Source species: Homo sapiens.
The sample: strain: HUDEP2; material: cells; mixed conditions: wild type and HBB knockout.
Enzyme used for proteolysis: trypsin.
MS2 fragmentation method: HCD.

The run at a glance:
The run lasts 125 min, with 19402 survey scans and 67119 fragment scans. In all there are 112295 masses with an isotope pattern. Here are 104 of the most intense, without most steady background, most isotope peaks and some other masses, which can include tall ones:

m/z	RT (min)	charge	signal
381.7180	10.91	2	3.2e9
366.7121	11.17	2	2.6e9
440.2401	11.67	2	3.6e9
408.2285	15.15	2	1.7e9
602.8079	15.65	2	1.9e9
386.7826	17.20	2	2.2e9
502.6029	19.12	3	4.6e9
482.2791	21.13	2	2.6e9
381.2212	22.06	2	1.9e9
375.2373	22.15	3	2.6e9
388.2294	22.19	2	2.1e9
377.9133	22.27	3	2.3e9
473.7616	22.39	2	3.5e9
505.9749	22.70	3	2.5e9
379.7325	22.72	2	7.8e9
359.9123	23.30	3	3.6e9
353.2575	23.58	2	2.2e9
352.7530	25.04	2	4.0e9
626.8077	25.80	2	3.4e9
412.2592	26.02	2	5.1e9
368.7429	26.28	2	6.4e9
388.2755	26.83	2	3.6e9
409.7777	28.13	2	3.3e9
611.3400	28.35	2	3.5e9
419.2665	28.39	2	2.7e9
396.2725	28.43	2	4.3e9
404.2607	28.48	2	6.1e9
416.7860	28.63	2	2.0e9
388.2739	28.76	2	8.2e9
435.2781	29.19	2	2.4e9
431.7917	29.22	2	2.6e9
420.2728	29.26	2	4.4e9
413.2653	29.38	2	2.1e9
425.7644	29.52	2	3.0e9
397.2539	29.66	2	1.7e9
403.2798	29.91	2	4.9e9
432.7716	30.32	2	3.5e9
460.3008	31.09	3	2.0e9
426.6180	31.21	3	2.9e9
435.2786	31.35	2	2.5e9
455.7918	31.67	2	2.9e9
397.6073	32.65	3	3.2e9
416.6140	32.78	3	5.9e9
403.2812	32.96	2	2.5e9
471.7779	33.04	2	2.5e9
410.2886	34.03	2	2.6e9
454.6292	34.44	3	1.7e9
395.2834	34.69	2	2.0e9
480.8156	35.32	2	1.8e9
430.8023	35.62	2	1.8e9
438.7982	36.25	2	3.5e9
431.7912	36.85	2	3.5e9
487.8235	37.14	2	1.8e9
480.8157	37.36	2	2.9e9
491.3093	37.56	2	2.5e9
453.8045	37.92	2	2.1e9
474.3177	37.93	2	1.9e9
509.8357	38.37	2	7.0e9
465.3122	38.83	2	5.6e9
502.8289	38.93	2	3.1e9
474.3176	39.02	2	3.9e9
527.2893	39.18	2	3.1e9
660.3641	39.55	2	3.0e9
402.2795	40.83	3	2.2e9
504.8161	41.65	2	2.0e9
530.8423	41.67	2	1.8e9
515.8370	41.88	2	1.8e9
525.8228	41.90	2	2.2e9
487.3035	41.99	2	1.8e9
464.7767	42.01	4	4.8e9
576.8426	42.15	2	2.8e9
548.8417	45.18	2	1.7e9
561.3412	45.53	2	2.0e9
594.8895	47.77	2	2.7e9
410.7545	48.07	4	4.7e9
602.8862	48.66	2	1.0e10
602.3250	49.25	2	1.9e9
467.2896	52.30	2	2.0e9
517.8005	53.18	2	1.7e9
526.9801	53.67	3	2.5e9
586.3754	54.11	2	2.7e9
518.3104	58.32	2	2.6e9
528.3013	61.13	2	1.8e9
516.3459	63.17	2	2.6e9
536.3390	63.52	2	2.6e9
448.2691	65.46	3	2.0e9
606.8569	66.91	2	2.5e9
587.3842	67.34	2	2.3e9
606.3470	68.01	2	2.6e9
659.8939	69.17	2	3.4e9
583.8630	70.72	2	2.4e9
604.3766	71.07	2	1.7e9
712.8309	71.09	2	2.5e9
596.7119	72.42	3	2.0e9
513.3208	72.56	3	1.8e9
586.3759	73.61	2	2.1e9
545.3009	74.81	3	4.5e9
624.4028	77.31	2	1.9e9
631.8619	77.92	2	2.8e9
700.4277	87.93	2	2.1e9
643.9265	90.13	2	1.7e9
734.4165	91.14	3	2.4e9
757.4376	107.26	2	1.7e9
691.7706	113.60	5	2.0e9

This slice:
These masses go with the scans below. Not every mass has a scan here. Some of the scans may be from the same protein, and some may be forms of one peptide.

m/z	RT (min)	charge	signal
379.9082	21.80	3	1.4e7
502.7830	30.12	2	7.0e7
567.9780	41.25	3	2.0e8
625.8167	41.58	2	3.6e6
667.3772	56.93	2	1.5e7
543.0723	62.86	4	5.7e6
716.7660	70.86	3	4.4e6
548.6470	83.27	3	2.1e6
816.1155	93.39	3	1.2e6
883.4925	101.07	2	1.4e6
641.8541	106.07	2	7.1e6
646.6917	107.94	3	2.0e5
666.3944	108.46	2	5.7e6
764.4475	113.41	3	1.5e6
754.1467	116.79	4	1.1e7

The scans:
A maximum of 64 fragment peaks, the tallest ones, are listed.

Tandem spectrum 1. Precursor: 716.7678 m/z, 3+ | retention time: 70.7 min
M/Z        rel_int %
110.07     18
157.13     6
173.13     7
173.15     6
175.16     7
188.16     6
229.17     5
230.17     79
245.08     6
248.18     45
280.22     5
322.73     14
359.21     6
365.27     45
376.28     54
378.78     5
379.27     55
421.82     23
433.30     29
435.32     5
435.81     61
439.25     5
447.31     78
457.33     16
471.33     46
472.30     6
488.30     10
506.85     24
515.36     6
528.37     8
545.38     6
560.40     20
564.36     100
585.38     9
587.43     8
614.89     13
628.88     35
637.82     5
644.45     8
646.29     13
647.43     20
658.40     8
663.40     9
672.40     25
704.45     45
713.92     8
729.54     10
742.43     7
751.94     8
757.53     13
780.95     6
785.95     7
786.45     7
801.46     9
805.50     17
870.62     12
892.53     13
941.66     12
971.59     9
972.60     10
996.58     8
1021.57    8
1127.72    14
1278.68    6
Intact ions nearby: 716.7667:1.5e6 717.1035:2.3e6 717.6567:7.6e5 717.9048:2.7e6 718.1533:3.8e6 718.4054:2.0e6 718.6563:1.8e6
Potential peptides: {"[+229.1629]-K[+229.1629]GILAADESTGSIAK[+229.1629]": 0.99}
Protein: Fructose-bisphosphate aldolase A (ALDOA, P04075)
Ions assigned: {"y1+": 376.28, "y2+": 447.31, "y3+": 560.40, "y4+": 647.43, "y5+": 704.45, "y6+": 805.50, "y7+": 892.53, "y8+": 1021.57, "y11+": 1278.68, "b1+": 587.43, "b2+": 644.45, "b2++": 322.73, "b3+": 757.53, "b3++": 379.27, "b4+": 870.62, "b4++": 435.81, "b5+": 941.66, "b5++": 471.33, "b6++": 506.85, "b7+": 1127.72, "b7++": 564.36, "b8++": 628.88, "b9++": 672.40, "b9-H2O++": 663.40, "b10-H2O++": 713.92, "b11-H2O++": 742.43, "b12-H2O++": 785.95, "a3+": 729.54, "internal DE": 245.08, "intact tag": 230.17, "b12-H2O++ isotope": 786.45}

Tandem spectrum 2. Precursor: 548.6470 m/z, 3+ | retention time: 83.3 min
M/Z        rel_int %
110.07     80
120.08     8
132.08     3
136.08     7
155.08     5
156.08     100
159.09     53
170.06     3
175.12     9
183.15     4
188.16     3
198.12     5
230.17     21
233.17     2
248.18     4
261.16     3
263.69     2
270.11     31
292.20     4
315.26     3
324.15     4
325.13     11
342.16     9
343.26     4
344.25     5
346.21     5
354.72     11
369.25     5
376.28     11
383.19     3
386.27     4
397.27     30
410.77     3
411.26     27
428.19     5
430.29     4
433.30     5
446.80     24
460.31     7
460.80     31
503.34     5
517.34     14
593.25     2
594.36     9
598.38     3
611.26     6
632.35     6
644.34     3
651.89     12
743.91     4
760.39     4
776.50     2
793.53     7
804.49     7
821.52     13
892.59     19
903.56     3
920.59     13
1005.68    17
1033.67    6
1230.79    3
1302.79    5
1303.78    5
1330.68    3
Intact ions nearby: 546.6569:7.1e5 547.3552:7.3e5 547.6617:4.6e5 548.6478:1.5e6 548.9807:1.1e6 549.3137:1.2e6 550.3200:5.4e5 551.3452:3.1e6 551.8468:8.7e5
Potential peptides: {"[+229.1629]-RPAGPLVLPGDWH": 0.99}
Protein: Isoform 2 of Kinesin-like protein KIF18B (KIF18B, Q86Y91-6)
Ions assigned: {"y1+": 156.08, "y2+": 342.16, "y5+": 611.26, "b1+": 386.27, "b5++": 354.72, "b6+": 821.52, "b6++": 411.26, "b7+": 920.59, "b7++": 460.80, "b8+": 1033.67, "b8++": 517.34, "b11++": 651.89, "y2-H2O+": 324.15, "y5-H2O+": 593.25, "b4-NH3+": 594.36, "b5-NH3++": 346.21, "b6-NH3+": 804.49, "b7-NH3+": 903.56, "a6+": 793.53, "a7+": 892.59, "a8+": 1005.68, "internal GP": 155.08, "internal PGD": 270.11, "internal LPGD": 383.19, "imm(H)": 110.07, "imm(W)": 159.09, "intact tag": 230.17}

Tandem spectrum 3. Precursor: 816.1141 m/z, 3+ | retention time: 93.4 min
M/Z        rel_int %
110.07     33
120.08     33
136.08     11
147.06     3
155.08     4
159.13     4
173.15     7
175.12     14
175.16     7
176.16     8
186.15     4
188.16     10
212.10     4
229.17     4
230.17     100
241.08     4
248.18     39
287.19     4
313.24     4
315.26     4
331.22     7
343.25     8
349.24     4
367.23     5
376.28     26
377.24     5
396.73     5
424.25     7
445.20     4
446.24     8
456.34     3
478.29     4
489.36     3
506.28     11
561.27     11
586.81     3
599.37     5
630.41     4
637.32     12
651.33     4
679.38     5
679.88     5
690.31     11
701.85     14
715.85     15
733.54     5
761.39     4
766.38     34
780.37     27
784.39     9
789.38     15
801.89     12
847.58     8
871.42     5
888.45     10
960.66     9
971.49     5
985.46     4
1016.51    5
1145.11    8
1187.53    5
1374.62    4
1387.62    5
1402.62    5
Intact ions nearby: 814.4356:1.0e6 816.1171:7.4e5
Potential peptides: {"[+229.1629]-FEMFSNSDEAVINK[+229.1629]K[+229.1629]": 0.99}
Protein: F-box/LRR-repeat protein 20 (FBXL20, Q96IG2)
Ions assigned: {"y1+": 376.28, "y2+": 733.54, "y3+": 847.58, "y4+": 960.66, "y7++": 630.41, "b1+": 377.24, "b2+": 506.28, "b3+": 637.32, "b4+": 784.39, "b5+": 871.42, "b6+": 985.46, "b8+": 1187.53, "b10+": 1387.62, "b4-H2O+": 766.38, "a1+": 349.24, "a2+": 478.29, "imm(F)": 120.08, "intact tag": 230.17}

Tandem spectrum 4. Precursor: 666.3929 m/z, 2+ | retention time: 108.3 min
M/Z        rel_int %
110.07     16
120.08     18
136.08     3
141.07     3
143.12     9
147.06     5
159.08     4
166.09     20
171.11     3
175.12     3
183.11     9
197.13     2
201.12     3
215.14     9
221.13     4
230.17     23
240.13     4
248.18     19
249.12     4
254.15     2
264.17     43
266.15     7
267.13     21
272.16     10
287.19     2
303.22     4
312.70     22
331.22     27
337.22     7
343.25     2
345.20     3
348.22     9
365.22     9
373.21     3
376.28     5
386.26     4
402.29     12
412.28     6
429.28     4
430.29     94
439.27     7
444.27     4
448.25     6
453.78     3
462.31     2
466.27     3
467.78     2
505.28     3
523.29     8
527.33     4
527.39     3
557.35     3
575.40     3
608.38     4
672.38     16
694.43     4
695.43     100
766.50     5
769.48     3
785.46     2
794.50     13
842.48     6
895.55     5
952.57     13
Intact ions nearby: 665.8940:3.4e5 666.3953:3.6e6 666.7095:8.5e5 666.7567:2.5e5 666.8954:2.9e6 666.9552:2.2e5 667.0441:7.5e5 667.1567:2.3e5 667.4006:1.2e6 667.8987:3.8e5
Potential peptides: {"[+229.1629]-TVPPAVTGITF": 0.99}
Protein: Fructose-bisphosphate aldolase A (ALDOA, P04075)
Ions assigned: {"y1+": 166.09, "y2+": 267.13, "b1+": 331.22, "b2+": 430.29, "b5+": 695.43, "b6+": 794.50, "b7+": 895.55, "b8+": 952.57, "y2-H2O+": 249.12, "b2-H2O+": 412.28, "a1+": 303.22, "a2+": 402.29, "a6+": 766.50, "internal TG-H2O": 141.07, "internal AV-CO": 143.12, "internal TG": 159.08, "internal AV": 171.11, "internal VT-H2O": 183.11, "internal VP": 197.13, "internal VT": 201.12, "internal IT": 215.14, "internal AVT-H2O": 254.15, "internal PPA": 266.15, "internal AVT": 272.16, "internal VPPA": 365.22, "internal TGIT": 373.21, "internal PPAVT": 466.27, "internal PPAVTG": 523.29, "imm(F)": 120.08, "intact tag": 230.17}

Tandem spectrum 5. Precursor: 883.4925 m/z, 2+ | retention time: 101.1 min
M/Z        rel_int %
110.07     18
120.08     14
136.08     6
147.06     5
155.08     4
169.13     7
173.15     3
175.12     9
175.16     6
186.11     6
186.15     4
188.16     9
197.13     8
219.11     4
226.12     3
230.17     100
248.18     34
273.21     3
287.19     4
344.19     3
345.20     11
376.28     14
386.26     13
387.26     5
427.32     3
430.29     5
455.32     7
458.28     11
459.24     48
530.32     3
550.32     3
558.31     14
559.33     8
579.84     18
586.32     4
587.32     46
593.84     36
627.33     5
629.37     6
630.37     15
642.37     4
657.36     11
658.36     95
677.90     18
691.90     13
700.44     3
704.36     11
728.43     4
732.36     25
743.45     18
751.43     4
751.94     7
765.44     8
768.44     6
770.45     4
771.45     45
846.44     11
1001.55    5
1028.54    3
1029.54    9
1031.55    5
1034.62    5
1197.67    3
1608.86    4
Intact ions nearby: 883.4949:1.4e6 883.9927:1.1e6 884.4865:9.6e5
Potential peptides: no reliable match

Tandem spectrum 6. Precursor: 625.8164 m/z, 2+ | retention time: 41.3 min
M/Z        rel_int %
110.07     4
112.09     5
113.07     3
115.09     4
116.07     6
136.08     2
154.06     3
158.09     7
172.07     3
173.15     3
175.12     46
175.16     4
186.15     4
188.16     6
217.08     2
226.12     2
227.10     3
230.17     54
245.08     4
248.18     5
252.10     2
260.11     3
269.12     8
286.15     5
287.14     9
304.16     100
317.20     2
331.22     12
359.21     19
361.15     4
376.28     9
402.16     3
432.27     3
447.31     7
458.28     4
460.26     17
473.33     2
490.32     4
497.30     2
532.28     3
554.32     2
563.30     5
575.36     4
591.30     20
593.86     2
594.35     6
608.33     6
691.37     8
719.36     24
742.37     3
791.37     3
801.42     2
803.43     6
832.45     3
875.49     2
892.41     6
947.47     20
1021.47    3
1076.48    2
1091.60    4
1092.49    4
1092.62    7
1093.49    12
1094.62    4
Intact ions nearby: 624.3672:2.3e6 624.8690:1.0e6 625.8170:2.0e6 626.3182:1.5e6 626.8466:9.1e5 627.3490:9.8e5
Potential peptides: {"[+229.1629]-ETMQIDER": 0.99}
Protein: Pre-mRNA-splicing factor SLU7 (SLU7, O95391)
Ions assigned: {"y1+": 175.12, "y2+": 304.16, "y4+": 532.28, "y6+": 791.37, "y7+": 892.41, "b1+": 359.21, "b2+": 460.26, "b3+": 591.30, "b4+": 719.36, "b5+": 832.45, "b6+": 947.47, "y1-NH3+": 158.09, "y2-H2O+": 286.15, "y2-NH3+": 287.14, "y3-NH3+": 402.16, "a1+": 331.22, "a2+": 432.27, "a3+": 563.30, "a4+": 691.37, "internal DE-CO": 217.08, "internal DE": 245.08, "internal MQ": 260.11, "internal TMQ": 361.15, "imm(R-NH3)": 112.09, "intact tag": 230.17}

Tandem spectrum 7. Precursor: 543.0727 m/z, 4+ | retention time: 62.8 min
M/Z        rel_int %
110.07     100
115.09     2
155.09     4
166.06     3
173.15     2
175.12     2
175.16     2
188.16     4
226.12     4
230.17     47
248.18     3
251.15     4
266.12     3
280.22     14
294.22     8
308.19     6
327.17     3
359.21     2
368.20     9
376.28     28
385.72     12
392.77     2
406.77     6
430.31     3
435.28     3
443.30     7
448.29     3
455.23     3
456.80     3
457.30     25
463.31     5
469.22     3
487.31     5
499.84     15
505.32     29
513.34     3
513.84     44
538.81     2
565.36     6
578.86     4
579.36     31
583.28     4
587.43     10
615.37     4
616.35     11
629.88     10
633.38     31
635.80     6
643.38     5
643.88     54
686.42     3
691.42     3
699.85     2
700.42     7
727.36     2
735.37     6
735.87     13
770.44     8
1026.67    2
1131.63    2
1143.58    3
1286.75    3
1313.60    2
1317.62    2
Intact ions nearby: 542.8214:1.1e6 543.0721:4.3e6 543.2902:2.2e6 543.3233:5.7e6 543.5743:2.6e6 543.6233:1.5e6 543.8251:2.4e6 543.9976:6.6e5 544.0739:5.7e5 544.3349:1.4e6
Potential peptides: {"[+229.1629]-K[+229.1629]PQTLMELHQEK[+229.1629]": 0.99}
Protein: Pre-mRNA-splicing factor SLU7 (SLU7, O95391)
Ions assigned: {"y1+": 376.28, "y2+": 505.32, "y3+": 633.38, "y4+": 770.44, "y4++": 385.72, "b1+": 587.43, "b1++": 294.22, "b3++": 406.77, "b4++": 457.30, "b5+": 1026.67, "b5++": 513.84, "b6++": 579.36, "b7+": 1286.75, "b7++": 643.88, "b8++": 700.42, "y2-H2O+": 487.31, "y3-H2O+": 615.37, "y3-NH3+": 616.35, "y3-H2O++": 308.19, "b4-H2O++": 448.29, "b8-H2O++": 691.42, "precursor-NH3++++": 538.81, "internal PQ": 226.12, "internal LH": 251.15, "internal HQ": 266.12, "internal PQT": 327.17, "imm(H)": 110.07, "intact tag": 230.17}

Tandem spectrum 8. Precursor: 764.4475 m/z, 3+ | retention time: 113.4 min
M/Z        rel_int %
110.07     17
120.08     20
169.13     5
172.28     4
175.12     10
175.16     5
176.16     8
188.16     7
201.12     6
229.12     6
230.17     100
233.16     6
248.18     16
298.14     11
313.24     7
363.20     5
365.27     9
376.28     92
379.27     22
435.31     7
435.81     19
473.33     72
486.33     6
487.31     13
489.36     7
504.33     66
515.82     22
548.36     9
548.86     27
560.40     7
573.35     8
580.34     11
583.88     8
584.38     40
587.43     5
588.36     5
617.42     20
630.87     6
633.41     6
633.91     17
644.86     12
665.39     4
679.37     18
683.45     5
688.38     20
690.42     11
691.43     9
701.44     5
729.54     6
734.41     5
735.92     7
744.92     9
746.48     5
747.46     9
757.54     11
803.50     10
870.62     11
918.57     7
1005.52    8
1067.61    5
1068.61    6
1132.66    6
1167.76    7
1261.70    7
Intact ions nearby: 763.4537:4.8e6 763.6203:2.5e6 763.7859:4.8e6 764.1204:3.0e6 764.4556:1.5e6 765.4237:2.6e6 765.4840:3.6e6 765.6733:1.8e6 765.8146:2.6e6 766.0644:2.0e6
Potential peptides: {"[+229.1629]-K[+229.1629]GLGTDEESILTLLTSR": 0.99}
Protein: Annexin A5 (ANXA5, P08758)
Ions assigned: {"y1+": 175.12, "y3+": 363.20, "y6+": 690.42, "y7+": 803.50, "y10+": 1132.66, "y11+": 1261.70, "b1+": 587.43, "b3+": 757.54, "b3++": 379.27, "b6++": 515.82, "b7++": 580.34, "b8++": 644.86, "b9++": 688.38, "b10++": 744.92, "b9-H2O++": 679.37, "b10-H2O++": 735.92, "a3+": 729.54, "intact tag": 230.17}

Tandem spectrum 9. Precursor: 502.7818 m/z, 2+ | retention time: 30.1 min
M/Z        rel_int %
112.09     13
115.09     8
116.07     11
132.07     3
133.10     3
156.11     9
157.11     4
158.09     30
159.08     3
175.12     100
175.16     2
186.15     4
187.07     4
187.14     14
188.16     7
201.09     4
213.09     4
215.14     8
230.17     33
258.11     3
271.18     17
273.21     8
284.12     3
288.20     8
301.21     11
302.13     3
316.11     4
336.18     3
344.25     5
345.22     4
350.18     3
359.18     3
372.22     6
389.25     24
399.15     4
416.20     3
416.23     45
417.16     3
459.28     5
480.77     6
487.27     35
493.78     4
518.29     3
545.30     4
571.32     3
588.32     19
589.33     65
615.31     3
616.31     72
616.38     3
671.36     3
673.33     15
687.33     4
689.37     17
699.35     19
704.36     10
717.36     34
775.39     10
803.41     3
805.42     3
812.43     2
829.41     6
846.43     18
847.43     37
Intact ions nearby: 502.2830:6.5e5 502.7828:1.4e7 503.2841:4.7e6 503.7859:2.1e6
Potential peptides: {"[+229.1629]-ADAETLR": 0.99}
Protein: Annexin A5 (ANXA5, P08758)
Ions assigned: {"y1+": 175.12, "y2+": 288.20, "y3+": 389.25, "y4+": 518.29, "y5+": 589.33, "y6+": 704.36, "b1+": 301.21, "b2+": 416.23, "b3+": 487.27, "b4+": 616.31, "b5+": 717.36, "y1-H2O+": 157.11, "y1-NH3+": 158.09, "y2-NH3+": 271.18, "y3-NH3+": 372.22, "y5-H2O+": 571.32, "y6-NH3+": 687.33, "b5-H2O+": 699.35, "b6-H2O+": 812.43, "a1+": 273.21, "a3+": 459.28, "a4+": 588.32, "a5+": 689.37, "precursor-H2O++": 493.78, "internal DA-CO": 159.08, "internal DA": 187.07, "internal TL-CO": 187.14, "internal AE": 201.09, "internal TL": 215.14, "internal AET-H2O": 284.12, "internal AET": 302.13, "internal DAE": 316.11, "internal DAET": 417.16, "imm(R-NH3)": 112.09, "intact tag": 230.17}

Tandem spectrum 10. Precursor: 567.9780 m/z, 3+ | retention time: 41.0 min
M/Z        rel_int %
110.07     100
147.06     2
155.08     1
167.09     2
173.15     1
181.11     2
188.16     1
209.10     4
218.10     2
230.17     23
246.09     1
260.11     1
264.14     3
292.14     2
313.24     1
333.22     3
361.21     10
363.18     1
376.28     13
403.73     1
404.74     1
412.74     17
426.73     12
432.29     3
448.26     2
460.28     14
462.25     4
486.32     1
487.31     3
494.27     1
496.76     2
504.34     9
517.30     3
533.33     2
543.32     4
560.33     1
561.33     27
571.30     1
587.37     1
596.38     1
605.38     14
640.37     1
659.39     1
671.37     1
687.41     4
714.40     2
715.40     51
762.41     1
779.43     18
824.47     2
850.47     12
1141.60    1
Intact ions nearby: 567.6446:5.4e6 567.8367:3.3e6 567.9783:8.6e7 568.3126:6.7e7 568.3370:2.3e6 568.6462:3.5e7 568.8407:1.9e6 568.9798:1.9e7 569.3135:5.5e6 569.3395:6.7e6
Potential peptides: {"[+229.1629]-MVTPGHAC[+71.0371]TQK[+229.1629]": 0.90}
Protein: Fructose-bisphosphate aldolase A (ALDOA, P04075)
Ions assigned: {"y1+": 376.28, "y2+": 504.34, "y3+": 605.38, "y4+": 779.43, "y5+": 850.47, "y6++": 494.27, "y8+": 1141.60, "y8++": 571.30, "b1+": 361.21, "b2+": 460.28, "b3+": 561.33, "b5+": 715.40, "b6++": 426.73, "b7++": 462.25, "y2-H2O+": 486.32, "y2-NH3+": 487.31, "y3-H2O+": 587.37, "y4-NH3+": 762.41, "b3-H2O+": 543.32, "b4-H2O+": 640.37, "a1+": 333.22, "a2+": 432.29, "a3+": 533.33, "a5+": 687.41, "internal PG": 155.08, "internal HA-CO": 181.11, "internal HA": 209.10, "internal AC[+71.0371]-CO": 218.10, "internal AC[+71.0371]": 246.09, "internal PGH": 292.14, "internal PGHA": 363.18, "imm(H)": 110.07, "intact tag": 230.17}

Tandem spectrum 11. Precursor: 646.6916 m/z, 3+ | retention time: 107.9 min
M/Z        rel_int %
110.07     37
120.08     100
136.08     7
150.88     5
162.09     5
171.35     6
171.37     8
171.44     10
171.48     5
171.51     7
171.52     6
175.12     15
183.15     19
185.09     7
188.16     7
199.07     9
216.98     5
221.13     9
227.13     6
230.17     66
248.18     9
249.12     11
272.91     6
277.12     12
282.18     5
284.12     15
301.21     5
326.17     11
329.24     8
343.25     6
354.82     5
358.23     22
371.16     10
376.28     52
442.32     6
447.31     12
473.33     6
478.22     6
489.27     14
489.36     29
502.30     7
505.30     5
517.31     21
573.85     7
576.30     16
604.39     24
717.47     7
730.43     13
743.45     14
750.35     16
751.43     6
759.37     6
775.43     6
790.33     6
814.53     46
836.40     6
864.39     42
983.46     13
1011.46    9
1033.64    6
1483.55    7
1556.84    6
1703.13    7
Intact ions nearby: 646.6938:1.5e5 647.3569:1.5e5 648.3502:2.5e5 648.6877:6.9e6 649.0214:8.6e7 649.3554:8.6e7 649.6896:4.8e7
Potential peptides: {"[+229.1629]-QMSC[+71.0371]NFIPLDIK[+229.1629]": 0.90}
Protein: DNA annealing helicase and endonuclease ZRANB3 (ZRANB3, Q5FWF4)
Ions assigned: {"y1+": 376.28, "y2+": 489.36, "y3+": 604.39, "y4+": 717.47, "y5+": 814.53, "b1+": 358.23, "b2+": 489.27, "b3+": 576.30, "b4+": 750.35, "b5+": 864.39, "b6+": 1011.46, "a5+": 836.40, "a6+": 983.46, "internal PLD": 326.17, "imm(F)": 120.08, "intact tag": 230.17}

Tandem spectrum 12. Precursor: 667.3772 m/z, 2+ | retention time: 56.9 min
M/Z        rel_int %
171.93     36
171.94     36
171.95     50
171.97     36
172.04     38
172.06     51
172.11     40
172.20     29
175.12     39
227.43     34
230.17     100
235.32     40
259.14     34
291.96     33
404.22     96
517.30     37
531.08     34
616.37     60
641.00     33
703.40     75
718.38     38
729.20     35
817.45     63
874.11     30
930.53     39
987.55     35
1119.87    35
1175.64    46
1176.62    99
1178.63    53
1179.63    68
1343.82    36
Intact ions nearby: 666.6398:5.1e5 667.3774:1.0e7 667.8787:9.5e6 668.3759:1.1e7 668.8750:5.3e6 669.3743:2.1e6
Potential peptides: {"[+229.1629]-C[+71.0371]IVSVAGGATR": 0.90}
Protein: RUS family member 1 (RUSF1, Q96GQ5)
Ions assigned: {"y1+": 175.12, "y8+": 718.38, "y9+": 817.45, "b1+": 404.22, "b2+": 517.30, "b3+": 616.37, "b4+": 703.40, "b7+": 930.53, "b8+": 987.55, "y2-NH3+": 259.14, "intact tag": 230.17}

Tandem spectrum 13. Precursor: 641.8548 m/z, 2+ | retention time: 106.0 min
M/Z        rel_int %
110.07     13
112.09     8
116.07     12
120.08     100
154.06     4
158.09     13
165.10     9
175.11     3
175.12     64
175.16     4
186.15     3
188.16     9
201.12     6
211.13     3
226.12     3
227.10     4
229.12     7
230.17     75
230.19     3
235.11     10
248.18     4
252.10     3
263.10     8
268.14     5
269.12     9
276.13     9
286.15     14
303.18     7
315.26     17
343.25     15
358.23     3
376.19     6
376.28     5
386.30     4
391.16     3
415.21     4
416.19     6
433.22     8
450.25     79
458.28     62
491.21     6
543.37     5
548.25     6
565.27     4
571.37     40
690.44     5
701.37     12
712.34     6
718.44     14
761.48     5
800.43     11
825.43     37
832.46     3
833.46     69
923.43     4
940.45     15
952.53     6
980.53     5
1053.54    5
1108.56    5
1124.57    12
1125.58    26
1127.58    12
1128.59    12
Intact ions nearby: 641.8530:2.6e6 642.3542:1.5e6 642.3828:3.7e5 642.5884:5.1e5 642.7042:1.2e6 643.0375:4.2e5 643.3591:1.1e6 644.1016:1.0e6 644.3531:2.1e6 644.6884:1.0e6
Potential peptides: {"[+229.1629]-IDLFDFQR": 0.99}
Protein: F-box/LRR-repeat protein 20 (FBXL20, Q96IG2)
Ions assigned: {"y1+": 175.12, "y2+": 303.18, "y3+": 450.25, "y4+": 565.27, "y5+": 712.34, "y6+": 825.43, "y7+": 940.45, "b1+": 343.25, "b2+": 458.28, "b3+": 571.37, "b4+": 718.44, "b5+": 833.46, "b6+": 980.53, "y1-NH3+": 158.09, "y2-NH3+": 286.15, "y3-NH3+": 433.22, "y4-NH3+": 548.25, "y7-NH3+": 923.43, "a1+": 315.26, "a3+": 543.37, "a4+": 690.44, "a6+": 952.53, "internal DL-CO": 201.12, "internal DL": 229.12, "internal FD-CO": 235.11, "internal FD": 263.10, "internal FQ": 276.13, "internal DLF": 376.19, "internal DFQ": 391.16, "internal DLFD": 491.21, "imm(R-NH3)": 112.09, "imm(F)": 120.08, "intact tag": 230.17}

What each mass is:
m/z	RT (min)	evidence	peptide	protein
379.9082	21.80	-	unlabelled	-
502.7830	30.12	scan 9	[+229.1629]-ADAETLR	ANXA5
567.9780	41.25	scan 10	[+229.1629]-MVTPGHAC[+71.0371]TQK[+229.1629]	ALDOA
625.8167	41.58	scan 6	[+229.1629]-ETMQIDER	SLU7
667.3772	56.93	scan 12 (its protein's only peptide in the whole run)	[+229.1629]-C[+71.0371]IVSVAGGATR	RUSF1 (rests on one peptide)
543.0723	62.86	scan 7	[+229.1629]-K[+229.1629]PQTLMELHQEK[+229.1629]	SLU7
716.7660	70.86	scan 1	[+229.1629]-K[+229.1629]GILAADESTGSIAK[+229.1629]	ALDOA
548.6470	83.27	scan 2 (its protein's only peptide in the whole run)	[+229.1629]-RPAGPLVLPGDWH	KIF18B (rests on one peptide)
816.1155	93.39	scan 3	[+229.1629]-FEMFSNSDEAVINK[+229.1629]K[+229.1629]	FBXL20
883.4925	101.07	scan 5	unlabelled	-
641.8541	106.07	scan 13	[+229.1629]-IDLFDFQR	FBXL20
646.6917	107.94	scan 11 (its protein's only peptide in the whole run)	[+229.1629]-QMSC[+71.0371]NFIPLDIK[+229.1629]	ZRANB3 (rests on one peptide)
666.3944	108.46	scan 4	[+229.1629]-TVPPAVTGITF	ALDOA
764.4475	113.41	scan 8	[+229.1629]-K[+229.1629]GLGTDEESILTLLTSR	ANXA5
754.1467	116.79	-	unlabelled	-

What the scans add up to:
- Scans 1, 4 and 10: 3 peptides of Fructose-bisphosphate aldolase A (ALDOA, P04075). These scans cover residues 28-42, 233-243 and 260-270 of its 364 residues.
- Scans 3 and 13: 2 peptides of F-box/LRR-repeat protein 20 (FBXL20, Q96IG2). These scans cover residues 13-27 and 68-75 of its 436 residues.
- Scans 6 and 7: 2 peptides of Pre-mRNA-splicing factor SLU7 (SLU7, O95391). These scans cover residues 482-493 and 541-548 of its 586 residues.
- Scans 8 and 9: 2 peptides of Annexin A5 (ANXA5, P08758). These scans cover residues 19-25 and 29-45 of its 320 residues.